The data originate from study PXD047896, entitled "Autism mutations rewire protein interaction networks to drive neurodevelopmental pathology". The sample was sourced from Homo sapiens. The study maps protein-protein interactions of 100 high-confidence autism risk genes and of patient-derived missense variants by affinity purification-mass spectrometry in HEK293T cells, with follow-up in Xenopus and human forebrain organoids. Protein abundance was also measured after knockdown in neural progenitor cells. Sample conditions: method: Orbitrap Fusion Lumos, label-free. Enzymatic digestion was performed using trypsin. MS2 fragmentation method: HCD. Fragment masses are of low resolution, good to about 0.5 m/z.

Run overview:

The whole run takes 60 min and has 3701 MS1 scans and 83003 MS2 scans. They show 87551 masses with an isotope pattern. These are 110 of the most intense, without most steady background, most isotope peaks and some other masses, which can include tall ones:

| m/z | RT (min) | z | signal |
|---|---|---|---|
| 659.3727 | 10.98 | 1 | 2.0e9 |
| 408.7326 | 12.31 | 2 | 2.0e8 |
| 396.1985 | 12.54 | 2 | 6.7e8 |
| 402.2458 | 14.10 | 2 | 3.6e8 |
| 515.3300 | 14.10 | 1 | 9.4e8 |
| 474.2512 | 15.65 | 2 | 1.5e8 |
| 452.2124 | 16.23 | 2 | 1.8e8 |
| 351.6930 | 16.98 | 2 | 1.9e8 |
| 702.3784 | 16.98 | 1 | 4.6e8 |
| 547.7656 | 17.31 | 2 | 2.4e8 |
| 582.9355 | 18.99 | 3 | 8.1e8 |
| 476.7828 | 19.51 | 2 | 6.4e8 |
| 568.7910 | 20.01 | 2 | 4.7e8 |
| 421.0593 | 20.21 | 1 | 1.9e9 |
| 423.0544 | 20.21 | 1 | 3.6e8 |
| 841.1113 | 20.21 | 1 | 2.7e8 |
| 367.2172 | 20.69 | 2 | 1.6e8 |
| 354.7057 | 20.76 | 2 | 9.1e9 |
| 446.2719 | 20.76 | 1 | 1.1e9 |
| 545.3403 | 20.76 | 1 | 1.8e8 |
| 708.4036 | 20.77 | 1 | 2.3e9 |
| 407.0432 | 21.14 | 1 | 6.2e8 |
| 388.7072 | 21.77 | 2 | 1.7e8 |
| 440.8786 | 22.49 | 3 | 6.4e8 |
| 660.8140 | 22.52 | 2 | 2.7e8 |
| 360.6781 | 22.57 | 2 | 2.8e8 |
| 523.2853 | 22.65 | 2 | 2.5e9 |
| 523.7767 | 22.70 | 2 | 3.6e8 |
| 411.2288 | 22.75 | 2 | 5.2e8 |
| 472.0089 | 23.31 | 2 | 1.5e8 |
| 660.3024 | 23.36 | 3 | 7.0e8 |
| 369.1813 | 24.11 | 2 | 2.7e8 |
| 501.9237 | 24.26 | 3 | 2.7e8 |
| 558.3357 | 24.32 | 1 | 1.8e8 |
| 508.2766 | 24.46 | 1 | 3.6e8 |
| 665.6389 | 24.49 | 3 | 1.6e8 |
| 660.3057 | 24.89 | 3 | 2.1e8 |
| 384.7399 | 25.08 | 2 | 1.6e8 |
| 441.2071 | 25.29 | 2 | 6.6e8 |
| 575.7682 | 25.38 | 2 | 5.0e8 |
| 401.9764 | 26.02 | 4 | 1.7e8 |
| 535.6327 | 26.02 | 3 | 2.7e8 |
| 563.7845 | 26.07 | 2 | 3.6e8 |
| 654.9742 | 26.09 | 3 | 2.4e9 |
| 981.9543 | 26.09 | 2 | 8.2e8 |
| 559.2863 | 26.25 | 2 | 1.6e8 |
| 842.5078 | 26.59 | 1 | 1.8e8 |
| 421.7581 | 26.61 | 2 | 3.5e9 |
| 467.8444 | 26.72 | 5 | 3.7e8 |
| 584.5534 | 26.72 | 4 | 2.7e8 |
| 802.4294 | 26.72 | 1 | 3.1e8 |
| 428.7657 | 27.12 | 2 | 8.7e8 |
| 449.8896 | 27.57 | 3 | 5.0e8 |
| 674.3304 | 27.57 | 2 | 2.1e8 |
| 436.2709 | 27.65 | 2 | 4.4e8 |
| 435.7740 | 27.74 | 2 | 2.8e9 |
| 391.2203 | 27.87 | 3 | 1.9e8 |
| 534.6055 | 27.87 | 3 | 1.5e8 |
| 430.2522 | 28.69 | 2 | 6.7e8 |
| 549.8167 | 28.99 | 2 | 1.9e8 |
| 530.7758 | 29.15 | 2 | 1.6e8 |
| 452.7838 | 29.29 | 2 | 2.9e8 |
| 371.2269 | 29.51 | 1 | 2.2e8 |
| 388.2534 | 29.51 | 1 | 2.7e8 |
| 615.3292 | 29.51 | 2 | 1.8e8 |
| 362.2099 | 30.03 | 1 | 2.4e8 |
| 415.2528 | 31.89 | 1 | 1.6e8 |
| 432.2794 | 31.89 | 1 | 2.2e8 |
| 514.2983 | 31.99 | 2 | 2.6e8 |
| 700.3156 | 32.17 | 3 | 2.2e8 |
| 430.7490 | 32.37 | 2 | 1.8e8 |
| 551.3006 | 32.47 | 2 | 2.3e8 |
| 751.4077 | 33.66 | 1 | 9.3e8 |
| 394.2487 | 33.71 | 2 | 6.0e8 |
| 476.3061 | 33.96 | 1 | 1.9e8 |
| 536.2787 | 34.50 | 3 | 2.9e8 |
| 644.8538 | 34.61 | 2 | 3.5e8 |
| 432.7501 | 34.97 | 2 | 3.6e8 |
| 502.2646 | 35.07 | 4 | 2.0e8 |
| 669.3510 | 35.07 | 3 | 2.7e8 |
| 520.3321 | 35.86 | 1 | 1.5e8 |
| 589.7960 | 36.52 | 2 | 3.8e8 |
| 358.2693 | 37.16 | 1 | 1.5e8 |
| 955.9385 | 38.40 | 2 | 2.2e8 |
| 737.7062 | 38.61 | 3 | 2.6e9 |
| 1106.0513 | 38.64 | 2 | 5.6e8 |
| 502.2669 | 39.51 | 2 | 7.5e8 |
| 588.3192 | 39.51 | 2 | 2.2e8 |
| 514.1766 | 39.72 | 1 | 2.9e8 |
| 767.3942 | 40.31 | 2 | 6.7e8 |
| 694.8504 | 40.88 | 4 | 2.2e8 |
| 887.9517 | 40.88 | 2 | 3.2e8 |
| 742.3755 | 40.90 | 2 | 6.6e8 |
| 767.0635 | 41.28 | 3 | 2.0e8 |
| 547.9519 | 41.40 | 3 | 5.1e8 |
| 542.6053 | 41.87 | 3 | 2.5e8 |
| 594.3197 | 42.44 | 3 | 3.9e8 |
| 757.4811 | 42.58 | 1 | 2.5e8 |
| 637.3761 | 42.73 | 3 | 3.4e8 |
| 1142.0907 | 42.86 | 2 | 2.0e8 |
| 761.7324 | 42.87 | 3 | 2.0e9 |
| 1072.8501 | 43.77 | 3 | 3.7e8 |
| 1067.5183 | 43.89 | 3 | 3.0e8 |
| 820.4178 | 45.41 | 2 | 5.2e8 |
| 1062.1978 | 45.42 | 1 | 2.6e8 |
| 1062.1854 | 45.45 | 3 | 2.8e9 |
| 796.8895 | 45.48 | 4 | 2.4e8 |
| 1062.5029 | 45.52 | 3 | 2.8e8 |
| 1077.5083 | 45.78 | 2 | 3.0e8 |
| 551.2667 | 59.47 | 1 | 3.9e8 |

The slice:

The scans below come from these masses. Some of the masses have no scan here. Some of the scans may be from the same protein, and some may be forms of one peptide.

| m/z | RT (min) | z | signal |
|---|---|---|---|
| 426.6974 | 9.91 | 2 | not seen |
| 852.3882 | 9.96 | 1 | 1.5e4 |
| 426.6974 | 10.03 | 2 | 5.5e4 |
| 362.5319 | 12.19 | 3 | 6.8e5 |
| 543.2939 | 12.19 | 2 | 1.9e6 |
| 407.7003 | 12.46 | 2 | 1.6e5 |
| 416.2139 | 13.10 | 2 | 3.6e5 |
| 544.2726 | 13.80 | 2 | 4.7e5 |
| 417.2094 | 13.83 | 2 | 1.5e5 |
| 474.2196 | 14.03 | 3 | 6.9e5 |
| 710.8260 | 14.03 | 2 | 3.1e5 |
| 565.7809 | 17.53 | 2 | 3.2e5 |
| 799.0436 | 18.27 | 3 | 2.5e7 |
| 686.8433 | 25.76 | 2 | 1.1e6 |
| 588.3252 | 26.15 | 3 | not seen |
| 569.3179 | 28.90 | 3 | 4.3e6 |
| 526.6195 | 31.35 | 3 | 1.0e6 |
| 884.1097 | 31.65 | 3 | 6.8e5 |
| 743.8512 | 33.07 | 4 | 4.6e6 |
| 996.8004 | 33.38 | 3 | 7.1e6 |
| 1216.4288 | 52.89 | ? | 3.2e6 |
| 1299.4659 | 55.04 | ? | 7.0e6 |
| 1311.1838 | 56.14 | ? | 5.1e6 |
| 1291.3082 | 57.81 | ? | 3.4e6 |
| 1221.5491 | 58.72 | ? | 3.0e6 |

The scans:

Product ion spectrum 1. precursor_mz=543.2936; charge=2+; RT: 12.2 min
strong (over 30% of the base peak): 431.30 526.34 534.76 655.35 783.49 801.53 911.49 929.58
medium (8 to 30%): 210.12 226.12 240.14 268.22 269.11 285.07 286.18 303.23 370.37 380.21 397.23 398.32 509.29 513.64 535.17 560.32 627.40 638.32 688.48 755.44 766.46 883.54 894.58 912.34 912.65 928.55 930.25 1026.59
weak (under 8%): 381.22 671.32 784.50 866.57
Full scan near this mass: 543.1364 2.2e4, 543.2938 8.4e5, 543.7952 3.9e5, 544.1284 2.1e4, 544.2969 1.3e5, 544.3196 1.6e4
Peaks accounted for: [(303.23, "y2"), (431.30, "y3"), (560.32, "y4"), (688.48, "y5"), (801.53, "y6"), (929.58, "y7"), (398.32, "b3"), (526.34, "b4"), (655.35, "b5"), (783.49, "b6"), (911.49, "b7"), (286.18, "y2-NH3"), (671.32, "y5-NH3"), (268.22, "b2-NH3"), (380.21, "b3-H2O"), (509.29, "b4-NH3"), (638.32, "b5-NH3"), (766.46, "b6-NH3"), (894.58, "b7-NH3"), (370.37, "a3"), (627.40, "a5"), (755.44, "a6"), (883.54, "a7"), (534.76, "p-H2O++"), (912.34, "b7 M+1")]
Match: RQLQEQQR
ID confidence: confident
From: Protein enabled homolog (ENAH, Q8N8S7)

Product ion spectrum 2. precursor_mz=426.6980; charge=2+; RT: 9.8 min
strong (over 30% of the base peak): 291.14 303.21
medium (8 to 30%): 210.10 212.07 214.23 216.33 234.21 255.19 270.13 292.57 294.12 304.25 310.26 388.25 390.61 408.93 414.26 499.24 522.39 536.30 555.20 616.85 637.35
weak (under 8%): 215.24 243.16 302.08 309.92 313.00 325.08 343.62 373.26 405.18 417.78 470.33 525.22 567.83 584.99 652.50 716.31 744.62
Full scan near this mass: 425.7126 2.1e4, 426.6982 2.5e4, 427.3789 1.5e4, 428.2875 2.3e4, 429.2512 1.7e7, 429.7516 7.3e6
Peaks accounted for: [(234.21, "y2"), (291.14, "y3"), (405.18, "y4"), (536.30, "y5"), (637.35, "y6"), (388.25, "y4-NH3"), (417.78, "p-H2O++")]
Match: TNTMNGSK
ID confidence: confident
From: Protein enabled homolog (ENAH, Q8N8S7)

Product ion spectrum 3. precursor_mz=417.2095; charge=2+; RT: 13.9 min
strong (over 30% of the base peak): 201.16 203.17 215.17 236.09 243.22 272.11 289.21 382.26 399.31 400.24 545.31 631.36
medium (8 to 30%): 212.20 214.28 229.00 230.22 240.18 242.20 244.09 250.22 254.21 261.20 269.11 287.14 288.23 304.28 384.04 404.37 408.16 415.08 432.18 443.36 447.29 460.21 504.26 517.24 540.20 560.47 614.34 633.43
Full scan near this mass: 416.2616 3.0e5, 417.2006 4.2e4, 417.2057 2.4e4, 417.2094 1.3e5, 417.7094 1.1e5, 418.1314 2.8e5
Peaks accounted for: [(404.37, "y3"), (517.24, "y4"), (631.36, "y5"), (203.17, "b2"), (545.31, "b5"), (614.34, "y5-NH3"), (289.21, "y2 or a3"), (408.16, "p-H2O++")]
Match: TTNLDNR
ID confidence: leaning
From: M-phase inducer phosphatase 1 (CDC25A, P30304), if the peptide is right

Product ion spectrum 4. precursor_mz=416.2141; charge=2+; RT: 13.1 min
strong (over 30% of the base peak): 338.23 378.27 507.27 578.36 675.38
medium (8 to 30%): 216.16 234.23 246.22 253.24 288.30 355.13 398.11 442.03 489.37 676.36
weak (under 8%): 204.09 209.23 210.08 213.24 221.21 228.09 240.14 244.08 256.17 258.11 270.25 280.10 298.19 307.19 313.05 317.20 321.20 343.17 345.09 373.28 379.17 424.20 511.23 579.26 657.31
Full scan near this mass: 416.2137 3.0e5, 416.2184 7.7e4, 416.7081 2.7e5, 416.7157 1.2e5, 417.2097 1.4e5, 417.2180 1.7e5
Peaks accounted for: [(234.23, "y2"), (321.20, "y3"), (378.27, "y4"), (507.27, "y5"), (578.36, "y6"), (675.38, "y7"), (338.23, "y7++"), (511.23, "b6"), (216.16, "y2-H2O"), (489.37, "y5-H2O"), (307.19, "b4-H2O"), (379.17, "y4 M+1"), (579.26, "y6 M+1"), (676.36, "y7 M+1")]
Match: GVPAEGSSK
ID confidence: confident
From: Uncharacterized protein C15orf39 (C15orf39, Q6ZRI6)

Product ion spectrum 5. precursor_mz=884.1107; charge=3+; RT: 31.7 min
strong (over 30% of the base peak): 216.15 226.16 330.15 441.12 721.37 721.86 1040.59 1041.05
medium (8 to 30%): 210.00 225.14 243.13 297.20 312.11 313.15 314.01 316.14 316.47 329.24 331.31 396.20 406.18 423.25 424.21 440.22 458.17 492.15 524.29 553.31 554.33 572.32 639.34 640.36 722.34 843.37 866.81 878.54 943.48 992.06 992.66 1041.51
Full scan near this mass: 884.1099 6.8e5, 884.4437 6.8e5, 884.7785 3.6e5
Peaks accounted for: [(721.86, "y12++"), (843.37, "y14++"), (992.06, "y17++"), (1040.59, "y18++"), (243.13, "b2"), (330.15, "b3"), (458.17, "b4"), (225.14, "b2-H2O"), (226.16, "b2-NH3"), (312.11, "b3-H2O"), (440.22, "b4-H2O"), (441.12, "b4-NH3"), (553.31, "b5-H2O"), (554.33, "b5-NH3")]
Match: QNSQLPAQVQNGPSQEELEIQ[+0.9840]RR
ID confidence: tentative
Competing matches: QNSQLPAQVQN[+0.9840]GPSQEELEIQRR (doubtful)
From: Protein enabled homolog (ENAH, Q8N8S7)

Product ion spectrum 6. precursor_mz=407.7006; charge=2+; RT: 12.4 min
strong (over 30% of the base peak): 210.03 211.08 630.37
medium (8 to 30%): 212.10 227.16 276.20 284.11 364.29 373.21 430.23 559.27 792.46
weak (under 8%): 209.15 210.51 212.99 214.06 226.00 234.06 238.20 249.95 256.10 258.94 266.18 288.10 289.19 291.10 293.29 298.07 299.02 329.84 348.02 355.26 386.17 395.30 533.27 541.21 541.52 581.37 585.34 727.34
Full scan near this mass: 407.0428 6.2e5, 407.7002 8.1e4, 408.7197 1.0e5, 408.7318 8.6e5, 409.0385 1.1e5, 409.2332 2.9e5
Peaks accounted for: [(276.20, "y2"), (373.21, "y3"), (430.23, "y4"), (559.27, "y5"), (630.37, "y6"), (727.34, "y7"), (364.29, "y7++"), (256.10, "b3"), (541.21, "y5-H2O"), (238.20, "b3-H2O")]
Match: SPAEGPEK
ID confidence: confident
From: Uncharacterized protein C15orf39 (C15orf39, Q6ZRI6)

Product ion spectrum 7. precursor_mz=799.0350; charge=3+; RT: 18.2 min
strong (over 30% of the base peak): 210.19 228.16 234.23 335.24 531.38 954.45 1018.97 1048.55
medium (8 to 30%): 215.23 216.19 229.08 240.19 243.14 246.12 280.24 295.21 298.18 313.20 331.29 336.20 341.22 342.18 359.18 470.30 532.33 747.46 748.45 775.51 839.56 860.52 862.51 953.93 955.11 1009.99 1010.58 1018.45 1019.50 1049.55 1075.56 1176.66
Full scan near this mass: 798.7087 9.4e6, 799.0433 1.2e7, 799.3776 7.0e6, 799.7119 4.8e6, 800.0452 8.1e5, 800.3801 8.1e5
Peaks accounted for: [(234.23, "y2"), (335.24, "y3"), (531.38, "y5"), (747.46, "y7"), (862.51, "y8"), (1048.55, "y10"), (1176.66, "y11"), (839.56, "y15++"), (954.45, "y17++"), (1018.97, "y18++"), (1075.56, "y19++"), (246.12, "b3"), (359.18, "b4"), (295.21, "b6++"), (1009.99, "y18-H2O++"), (228.16, "b3-H2O"), (341.22, "b4-H2O"), (470.30, "b5-H2O"), (532.33, "y5 M+1"), (748.45, "y7 M+1"), (1049.55, "y10 M+1")]
Match: GSTIETEQ[+0.9840]KEDKGEDSEPVTSK
ID confidence: leaning
From: Protein enabled homolog (ENAH, Q8N8S7), if the peptide is right

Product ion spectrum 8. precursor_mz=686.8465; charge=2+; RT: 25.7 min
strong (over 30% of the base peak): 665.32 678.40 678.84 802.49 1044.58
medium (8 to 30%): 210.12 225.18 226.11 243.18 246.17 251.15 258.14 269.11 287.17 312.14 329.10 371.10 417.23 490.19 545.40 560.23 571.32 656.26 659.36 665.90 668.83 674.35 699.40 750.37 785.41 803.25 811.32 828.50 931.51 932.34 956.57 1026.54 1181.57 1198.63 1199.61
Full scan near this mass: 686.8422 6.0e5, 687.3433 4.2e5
Peaks accounted for: [(417.23, "y3"), (545.40, "y4"), (674.35, "y5"), (802.49, "y6"), (931.51, "y7"), (1044.58, "y8"), (329.10, "b2"), (571.32, "b4"), (699.40, "b5"), (828.50, "b6"), (956.57, "b7"), (1198.63, "b9"), (287.17, "y2-NH3"), (785.41, "y6-NH3"), (1026.54, "y8-H2O"), (312.14, "b2-NH3"), (811.32, "b6-NH3"), (1181.57, "b9-NH3"), (1199.61, "b9 M+1")]
Match: [+43.0058]-ERLEQEQLER
ID confidence: fairly confident
From: Protein enabled homolog (ENAH, Q8N8S7)

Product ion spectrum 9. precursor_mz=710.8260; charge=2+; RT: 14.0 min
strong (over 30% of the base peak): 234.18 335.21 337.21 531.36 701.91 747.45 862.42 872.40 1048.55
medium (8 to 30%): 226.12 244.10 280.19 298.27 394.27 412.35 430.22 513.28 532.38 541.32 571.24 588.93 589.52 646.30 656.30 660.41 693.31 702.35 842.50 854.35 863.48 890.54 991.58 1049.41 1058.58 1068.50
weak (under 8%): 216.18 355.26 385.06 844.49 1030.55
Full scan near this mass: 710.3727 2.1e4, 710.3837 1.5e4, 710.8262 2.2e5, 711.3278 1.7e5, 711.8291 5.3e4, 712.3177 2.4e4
Peaks accounted for: [(234.18, "y2"), (335.21, "y3"), (531.36, "y5"), (660.41, "y6"), (747.45, "y7"), (862.42, "y8"), (991.58, "y9"), (1048.55, "y10"), (588.93, "y11++"), (430.22, "b4"), (216.18, "y2-H2O"), (513.28, "y5-H2O"), (844.49, "y8-H2O"), (1030.55, "y10-H2O"), (355.26, "b3-H2O"), (412.35, "b4-H2O"), (541.32, "b5-H2O"), (656.30, "b6-H2O"), (872.40, "b8-H2O"), (1068.50, "b10-H2O"), (646.30, "a6 or y12++"), (701.91, "p-H2O++"), (532.38, "y5 M+1"), (863.48, "y8 M+1"), (1049.41, "y10 M+1")]
Match: EDKGEDSEPVTSK
ID confidence: confident
From: Protein enabled homolog (ENAH, Q8N8S7)

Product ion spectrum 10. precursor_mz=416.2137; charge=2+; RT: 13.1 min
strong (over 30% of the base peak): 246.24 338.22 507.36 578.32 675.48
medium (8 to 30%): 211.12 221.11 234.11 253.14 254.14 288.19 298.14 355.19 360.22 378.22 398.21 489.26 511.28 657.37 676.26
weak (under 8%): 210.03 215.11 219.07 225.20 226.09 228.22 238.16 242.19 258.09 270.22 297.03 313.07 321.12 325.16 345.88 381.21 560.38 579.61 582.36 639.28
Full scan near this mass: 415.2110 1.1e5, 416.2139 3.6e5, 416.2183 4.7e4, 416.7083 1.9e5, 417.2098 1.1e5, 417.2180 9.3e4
Same precursor as scan 4 and at about the same time. Recurring here: that scan's b6, y2, y3, y4, y5, y6, y7 and y7++.
Peaks accounted for: [(234.11, "y2"), (321.12, "y3"), (378.22, "y4"), (507.36, "y5"), (578.32, "y6"), (675.48, "y7"), (338.22, "y7++"), (254.14, "b3"), (325.16, "b4"), (511.28, "b6"), (360.22, "y4-H2O"), (489.26, "y5-H2O"), (560.38, "y6-H2O"), (657.37, "y7-H2O or a8")]
Match: GVPAEGSSK
ID confidence: confident
From: Uncharacterized protein C15orf39 (C15orf39, Q6ZRI6)

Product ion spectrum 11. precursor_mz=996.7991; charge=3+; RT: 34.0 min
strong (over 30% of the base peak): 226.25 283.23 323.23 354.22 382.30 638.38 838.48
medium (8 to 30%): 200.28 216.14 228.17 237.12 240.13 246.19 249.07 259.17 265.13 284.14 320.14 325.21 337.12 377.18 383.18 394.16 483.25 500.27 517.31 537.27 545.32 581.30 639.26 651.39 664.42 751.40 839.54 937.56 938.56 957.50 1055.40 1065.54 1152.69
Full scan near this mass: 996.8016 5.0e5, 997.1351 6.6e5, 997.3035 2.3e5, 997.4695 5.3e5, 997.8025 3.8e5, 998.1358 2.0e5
Peaks accounted for: [(246.19, "y2"), (377.18, "y3"), (537.27, "y4"), (638.38, "y5"), (751.40, "y6"), (838.48, "y7"), (937.56, "y8"), (1065.54, "y9"), (1152.69, "y10"), (1055.40, "y18++"), (283.23, "b3"), (382.30, "b4"), (545.32, "b5"), (228.17, "y2-H2O"), (265.13, "b3-H2O"), (517.31, "a5"), (383.18, "b4 M+1"), (639.26, "y5 M+1"), (839.54, "y7 M+1")]
Match: GPQVYTM[+31.9898]APPKEEM[+15.9949]TQSQVSITC[+57.0215]MVK
ID confidence: leaning

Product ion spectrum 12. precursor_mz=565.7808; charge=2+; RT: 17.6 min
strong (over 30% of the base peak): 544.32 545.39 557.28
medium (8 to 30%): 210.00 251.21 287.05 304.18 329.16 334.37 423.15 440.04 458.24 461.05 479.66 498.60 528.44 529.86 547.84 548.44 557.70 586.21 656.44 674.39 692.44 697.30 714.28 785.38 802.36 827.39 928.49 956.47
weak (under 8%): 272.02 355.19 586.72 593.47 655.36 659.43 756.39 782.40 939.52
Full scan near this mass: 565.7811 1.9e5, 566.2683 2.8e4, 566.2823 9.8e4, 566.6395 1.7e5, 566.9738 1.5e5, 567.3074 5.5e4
Peaks accounted for: [(304.18, "y2"), (674.39, "y5"), (802.36, "y6"), (329.16, "b2"), (586.21, "b4"), (714.28, "b5"), (827.39, "b6"), (956.47, "b7"), (287.05, "y2-NH3"), (785.38, "y6-NH3"), (697.30, "b5-NH3"), (939.52, "b7-NH3"), (928.49, "a7")]
Match: [+43.0058]-ERQEQLER
ID confidence: fairly confident
From: Protein enabled homolog (ENAH, Q8N8S7)

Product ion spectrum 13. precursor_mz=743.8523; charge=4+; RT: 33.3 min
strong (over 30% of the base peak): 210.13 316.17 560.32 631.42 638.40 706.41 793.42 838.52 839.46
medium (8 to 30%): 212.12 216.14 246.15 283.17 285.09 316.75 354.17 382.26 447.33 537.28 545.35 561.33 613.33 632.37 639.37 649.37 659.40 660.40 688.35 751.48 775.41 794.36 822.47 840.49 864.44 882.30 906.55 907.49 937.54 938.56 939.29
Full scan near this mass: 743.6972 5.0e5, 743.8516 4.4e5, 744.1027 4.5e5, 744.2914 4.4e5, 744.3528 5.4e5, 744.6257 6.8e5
Peaks accounted for: [(246.15, "y2"), (537.28, "y4"), (638.40, "y5"), (751.48, "y6"), (838.52, "y7"), (937.54, "y8"), (283.17, "b3"), (382.26, "b4"), (545.35, "b5"), (793.42, "b7"), (864.44, "b8"), (775.41, "b7-H2O"), (794.36, "b7 M+1")]
Match: GPQVYTM[+15.9949]APPKEEM[+15.9949]TQSQVSITC[+57.0215]MVK
ID confidence: fairly confident

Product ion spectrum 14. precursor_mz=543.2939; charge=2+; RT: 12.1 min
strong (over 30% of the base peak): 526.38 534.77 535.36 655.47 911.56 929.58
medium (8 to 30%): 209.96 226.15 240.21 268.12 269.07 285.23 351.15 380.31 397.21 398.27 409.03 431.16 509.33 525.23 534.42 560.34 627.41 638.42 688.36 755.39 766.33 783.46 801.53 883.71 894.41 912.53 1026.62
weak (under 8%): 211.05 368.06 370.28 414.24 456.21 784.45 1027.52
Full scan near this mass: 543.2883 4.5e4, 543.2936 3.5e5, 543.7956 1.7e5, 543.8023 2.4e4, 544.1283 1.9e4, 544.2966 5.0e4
Same precursor as scan 1 and at about the same time. The peaks in common include scan 1's b5, b6, b7, y3, y4, y5, y6 and y7.
Peaks accounted for: [(431.16, "y3"), (560.34, "y4"), (688.36, "y5"), (801.53, "y6"), (929.58, "y7"), (285.23, "b2"), (398.27, "b3"), (526.38, "b4"), (655.47, "b5"), (783.46, "b6"), (911.56, "b7"), (414.24, "y3-NH3"), (268.12, "b2-NH3"), (380.31, "b3-H2O"), (509.33, "b4-NH3"), (638.42, "b5-NH3"), (894.41, "b7-NH3"), (370.28, "a3"), (627.41, "a5"), (534.77, "p-H2O++")]
Match: RQLQEQQR
ID confidence: confident
From: Protein enabled homolog (ENAH, Q8N8S7)

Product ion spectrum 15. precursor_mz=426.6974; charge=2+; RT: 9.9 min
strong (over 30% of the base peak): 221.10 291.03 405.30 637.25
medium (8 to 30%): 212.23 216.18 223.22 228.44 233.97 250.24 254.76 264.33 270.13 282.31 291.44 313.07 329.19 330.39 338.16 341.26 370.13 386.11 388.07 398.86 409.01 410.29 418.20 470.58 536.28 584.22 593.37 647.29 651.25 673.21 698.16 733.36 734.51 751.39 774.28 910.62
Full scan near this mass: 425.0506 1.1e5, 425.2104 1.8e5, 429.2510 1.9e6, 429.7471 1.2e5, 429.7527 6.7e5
The same precursor as scan 2 and at about the same time. Recurring here: scan 2's y2, y3, y4, y5 and y6.
Peaks accounted for: [(233.97, "y2"), (291.03, "y3"), (405.30, "y4"), (536.28, "y5"), (637.25, "y6"), (751.39, "y7"), (216.18, "b2"), (733.36, "y7-H2O")]
Match: TNTMNGSK
ID confidence: confident
From: Protein enabled homolog (ENAH, Q8N8S7)

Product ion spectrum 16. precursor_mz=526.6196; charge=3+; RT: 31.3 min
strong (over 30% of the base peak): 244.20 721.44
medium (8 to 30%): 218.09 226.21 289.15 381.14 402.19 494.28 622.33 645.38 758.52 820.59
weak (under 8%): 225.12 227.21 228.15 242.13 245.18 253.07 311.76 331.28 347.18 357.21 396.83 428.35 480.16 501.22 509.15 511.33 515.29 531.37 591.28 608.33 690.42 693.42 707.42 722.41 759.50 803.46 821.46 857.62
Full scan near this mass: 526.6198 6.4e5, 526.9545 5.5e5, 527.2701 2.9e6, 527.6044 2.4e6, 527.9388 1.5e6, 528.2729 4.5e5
Peaks accounted for: [(244.20, "y2"), (428.35, "y4"), (531.37, "y5"), (645.38, "y6"), (758.52, "y7"), (857.62, "y8"), (242.13, "b2"), (494.28, "b4"), (622.33, "b5"), (311.76, "b5++"), (721.44, "b6"), (820.59, "b7"), (226.21, "y2-H2O"), (225.12, "b2-NH3"), (803.46, "b7-NH3"), (693.42, "a6"), (722.41, "b6 M+1"), (759.50, "y7 M+1"), (821.46, "b7 M+1")]
Match: IQDHQVVINCAIPK
ID confidence: confident
From: Protein enabled homolog (ENAH, Q8N8S7)

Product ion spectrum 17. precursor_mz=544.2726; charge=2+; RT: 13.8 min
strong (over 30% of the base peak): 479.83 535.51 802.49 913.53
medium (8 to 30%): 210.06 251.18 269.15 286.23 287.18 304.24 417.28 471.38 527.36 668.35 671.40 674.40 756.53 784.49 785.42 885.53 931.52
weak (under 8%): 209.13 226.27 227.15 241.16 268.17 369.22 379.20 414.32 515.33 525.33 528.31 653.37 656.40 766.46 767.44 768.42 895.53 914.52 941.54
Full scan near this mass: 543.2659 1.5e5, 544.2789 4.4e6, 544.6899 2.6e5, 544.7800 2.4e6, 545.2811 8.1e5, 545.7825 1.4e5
Against scan 12, the neutral mass is about 43.02 Da lighter. Shared peaks include scan 12's y2, y5 and y6. Shifted by that mass: scan 12's b2 to 286.23, b5 to 671.40, b6 to 784.49, b7 to 913.53.
Peaks accounted for: [(304.24, "y2"), (417.28, "y3"), (674.40, "y5"), (802.49, "y6"), (479.83, "y7++"), (286.23, "b2"), (414.32, "b3"), (671.40, "b5"), (784.49, "b6"), (913.53, "b7"), (527.36, "y4-H2O"), (656.40, "y5-H2O"), (941.54, "y7-NH3"), (268.17, "b2-H2O"), (269.15, "b2-NH3"), (525.33, "b4-H2O"), (653.37, "b5-H2O"), (766.46, "b6-H2O"), (767.44, "b6-NH3"), (895.53, "b7-H2O"), (515.33, "a4"), (885.53, "a7"), (535.51, "p-H2O++"), (768.42, "b6-NH3 M+1"), (914.52, "b7 M+1")]
Match: ERQEQLER
ID confidence: fairly confident
From: Protein enabled homolog (ENAH, Q8N8S7)

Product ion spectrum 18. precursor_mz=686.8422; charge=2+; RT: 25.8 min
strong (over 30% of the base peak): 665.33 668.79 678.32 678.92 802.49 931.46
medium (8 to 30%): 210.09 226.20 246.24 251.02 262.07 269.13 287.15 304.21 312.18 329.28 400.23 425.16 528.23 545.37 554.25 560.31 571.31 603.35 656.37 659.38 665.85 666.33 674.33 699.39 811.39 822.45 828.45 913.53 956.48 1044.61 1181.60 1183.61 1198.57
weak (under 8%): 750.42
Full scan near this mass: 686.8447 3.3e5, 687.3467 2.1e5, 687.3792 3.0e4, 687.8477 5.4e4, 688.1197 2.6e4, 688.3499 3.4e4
The same precursor as scan 8 and at about the same time. Shared peaks include scan 8's b6, b7, b9, y4, y5, y6, y7 and y8.
Peaks accounted for: [(304.21, "y2"), (545.37, "y4"), (674.33, "y5"), (802.49, "y6"), (931.46, "y7"), (1044.61, "y8"), (329.28, "b2"), (571.31, "b4"), (699.39, "b5"), (828.45, "b6"), (956.48, "b7"), (1198.57, "b9"), (287.15, "y2-NH3"), (400.23, "y3-NH3"), (528.23, "y4-NH3"), (656.37, "y5-H2O"), (913.53, "y7-H2O"), (1183.61, "y9-NH3"), (312.18, "b2-NH3"), (425.16, "b3-NH3"), (554.25, "b4-NH3"), (811.39, "b6-NH3"), (1181.60, "b9-NH3"), (678.32, "p-H2O++")]
Match: [+43.0058]-ERLEQEQLER
ID confidence: fairly confident
From: Protein enabled homolog (ENAH, Q8N8S7)

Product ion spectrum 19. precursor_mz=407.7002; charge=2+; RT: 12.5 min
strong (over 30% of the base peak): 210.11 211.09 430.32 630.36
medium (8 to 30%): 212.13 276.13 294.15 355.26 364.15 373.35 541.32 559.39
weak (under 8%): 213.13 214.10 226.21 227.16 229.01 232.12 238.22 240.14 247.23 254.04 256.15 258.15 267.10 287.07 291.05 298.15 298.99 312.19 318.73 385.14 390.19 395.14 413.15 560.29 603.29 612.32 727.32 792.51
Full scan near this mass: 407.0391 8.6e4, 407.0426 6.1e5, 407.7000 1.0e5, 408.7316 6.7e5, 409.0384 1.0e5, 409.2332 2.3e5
Same precursor as scan 6 and at about the same time. Shared peaks include that scan's b3, y2, y3, y4, y5, y6, y7 and y7++.
Peaks accounted for: [(276.13, "y2"), (373.35, "y3"), (430.32, "y4"), (559.39, "y5"), (630.36, "y6"), (727.32, "y7"), (364.15, "y7++"), (256.15, "b3"), (385.14, "b4"), (258.15, "y2-H2O"), (413.15, "y4-NH3"), (541.32, "y5-H2O"), (612.32, "y6-H2O"), (238.22, "b3-H2O"), (355.26, "y3-H2O or y7-H2O++"), (560.29, "y5 M+1")]
Match: SPAEGPEK
ID confidence: confident
From: Uncharacterized protein C15orf39 (C15orf39, Q6ZRI6)

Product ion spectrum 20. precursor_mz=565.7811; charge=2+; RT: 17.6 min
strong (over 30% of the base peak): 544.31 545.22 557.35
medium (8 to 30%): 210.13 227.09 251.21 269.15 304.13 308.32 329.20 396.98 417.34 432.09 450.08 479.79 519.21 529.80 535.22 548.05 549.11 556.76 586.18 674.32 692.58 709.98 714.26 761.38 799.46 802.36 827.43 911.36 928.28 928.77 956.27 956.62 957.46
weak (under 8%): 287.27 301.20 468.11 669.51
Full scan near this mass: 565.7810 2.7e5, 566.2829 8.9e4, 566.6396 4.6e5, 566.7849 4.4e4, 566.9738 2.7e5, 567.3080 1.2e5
The same precursor as scan 12 and at about the same time. The peaks in common include that scan's b2, b4, b5, b6, b7, y2, y5 and y6.
Peaks accounted for: [(304.13, "y2"), (417.34, "y3"), (545.22, "y4"), (674.32, "y5"), (802.36, "y6"), (479.79, "y7++"), (329.20, "b2"), (586.18, "b4"), (714.26, "b5"), (827.43, "b6"), (956.27, "b7"), (287.27, "y2-NH3"), (301.20, "a2"), (556.76, "p-H2O++")]
Match: [+43.0058]-ERQEQLER
ID confidence: fairly confident
From: Protein enabled homolog (ENAH, Q8N8S7)

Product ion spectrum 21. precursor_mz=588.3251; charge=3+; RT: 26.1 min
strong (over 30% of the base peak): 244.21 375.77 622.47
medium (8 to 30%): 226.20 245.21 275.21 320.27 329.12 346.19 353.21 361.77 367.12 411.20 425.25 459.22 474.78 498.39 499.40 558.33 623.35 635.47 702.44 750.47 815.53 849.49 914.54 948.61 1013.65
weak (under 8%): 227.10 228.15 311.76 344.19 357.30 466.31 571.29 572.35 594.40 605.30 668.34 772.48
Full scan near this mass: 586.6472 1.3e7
Peaks accounted for: [(244.21, "y2"), (357.30, "y3"), (702.44, "y6"), (815.53, "y7"), (914.54, "y8"), (1013.65, "y9"), (622.47, "b5"), (311.76, "b5++"), (750.47, "b6"), (375.77, "b6++"), (849.49, "b7"), (425.25, "b7++"), (948.61, "b8"), (474.78, "b8++"), (668.34, "b11++"), (226.20, "y2-H2O"), (353.21, "b3-NH3"), (605.30, "b5-NH3"), (594.40, "a5"), (623.35, "b5 M+1")]
Match: KIQDHQVVINC[+57.0215]AIPK
ID confidence: confident
From: Protein enabled homolog (ENAH, Q8N8S7)

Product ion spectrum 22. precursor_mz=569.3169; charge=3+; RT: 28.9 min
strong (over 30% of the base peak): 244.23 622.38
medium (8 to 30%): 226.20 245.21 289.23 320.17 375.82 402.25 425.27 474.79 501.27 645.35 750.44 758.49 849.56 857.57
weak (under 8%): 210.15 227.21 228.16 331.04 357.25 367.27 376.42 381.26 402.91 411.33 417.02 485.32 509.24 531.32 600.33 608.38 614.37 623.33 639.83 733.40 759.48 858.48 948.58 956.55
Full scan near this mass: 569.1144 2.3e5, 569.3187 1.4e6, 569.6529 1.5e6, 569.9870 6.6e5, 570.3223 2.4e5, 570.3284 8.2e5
Relative to scan 21, this peptide measures about 57.02 Da lighter. Recurring here: that scan's b6, b6++, b7, b7++, b8, b8++, y2 and y3. Moved by the same mass, divided by the ion's charge: scan 21's b11++ to 639.83, y6 to 645.35, y7 to 758.49, y8 to 857.57, y9 to 956.55.
Peaks accounted for: [(244.23, "y2"), (357.25, "y3"), (645.35, "y6"), (758.49, "y7"), (857.57, "y8"), (956.55, "y9"), (485.32, "b4"), (622.38, "b5"), (750.44, "b6"), (375.82, "b6++"), (849.56, "b7"), (425.27, "b7++"), (948.58, "b8"), (474.79, "b8++"), (639.83, "b11++"), (226.20, "y2-H2O"), (411.33, "y4-NH3"), (623.33, "b5 M+1"), (759.48, "y7 M+1"), (858.48, "y8 M+1")]
Match: KIQDHQVVINCAIPK
ID confidence: confident
From: Protein enabled homolog (ENAH, Q8N8S7)

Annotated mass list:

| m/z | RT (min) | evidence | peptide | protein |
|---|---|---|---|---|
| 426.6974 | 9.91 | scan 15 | TNTMNGSK | ENAH |
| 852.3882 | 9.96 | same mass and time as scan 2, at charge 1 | TNTMNGSK | ENAH |
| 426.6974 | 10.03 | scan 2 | TNTMNGSK | ENAH |
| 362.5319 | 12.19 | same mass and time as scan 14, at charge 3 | RQLQEQQR | ENAH |
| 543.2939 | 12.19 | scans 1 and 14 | RQLQEQQR | ENAH |
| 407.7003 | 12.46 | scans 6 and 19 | SPAEGPEK | C15orf39 |
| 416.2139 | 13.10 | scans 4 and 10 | GVPAEGSSK | C15orf39 |
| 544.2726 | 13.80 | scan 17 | ERQEQLER | ENAH |
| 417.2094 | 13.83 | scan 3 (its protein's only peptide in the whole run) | TTNLDNR (uncertain) | CDC25A, if the peptide is right (rests on one peptide) |
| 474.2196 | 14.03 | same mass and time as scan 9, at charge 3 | EDKGEDSEPVTSK | ENAH |
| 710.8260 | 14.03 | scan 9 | EDKGEDSEPVTSK | ENAH |
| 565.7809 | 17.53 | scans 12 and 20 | [+43.0058]-ERQEQLER | ENAH |
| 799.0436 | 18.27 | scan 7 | GSTIETEQ[+0.9840]KEDKGEDSEPVTSK (uncertain) | ENAH, if the peptide is right |
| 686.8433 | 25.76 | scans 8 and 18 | [+43.0058]-ERLEQEQLER | ENAH |
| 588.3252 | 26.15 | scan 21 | KIQDHQVVINC[+57.0215]AIPK | ENAH |
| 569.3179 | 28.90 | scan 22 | KIQDHQVVINCAIPK | ENAH |
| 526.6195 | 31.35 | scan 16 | IQDHQVVINCAIPK | ENAH |
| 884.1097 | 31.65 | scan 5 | QNSQLPAQVQNGPSQEELEIQ[+0.9840]RR (site uncertain) | ENAH |
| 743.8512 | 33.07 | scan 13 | GPQVYTM[+15.9949]APPKEEM[+15.9949]TQSQVSITC[+57.0215]MVK | - |
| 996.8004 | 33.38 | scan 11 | GPQVYTM[+31.9898]APPKEEM[+15.9949]TQSQVSITC[+57.0215]MVK (uncertain) | - |
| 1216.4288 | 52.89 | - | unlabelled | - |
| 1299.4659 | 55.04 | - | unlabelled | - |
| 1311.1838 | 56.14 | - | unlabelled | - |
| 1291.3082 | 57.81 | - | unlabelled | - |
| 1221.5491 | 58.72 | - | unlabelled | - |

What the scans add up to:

- Scans 1, 2, 5, 8, 9, 12, 14, 15, 16, 17, 18, 20, 21 and 22: 8 peptides of Protein enabled homolog (ENAH, Q8N8S7). These scans cover residues 52-66, 123-152, 184-193, 246-253, 471-483 and 500-507 of its 591 residues. Scan 7 may belong here too.
- Scans 4, 6, 10 and 19: 2 peptides of Uncharacterized protein C15orf39 (C15orf39, Q6ZRI6). These scans cover residues 96-103 and 193-201 of its 1047 residues.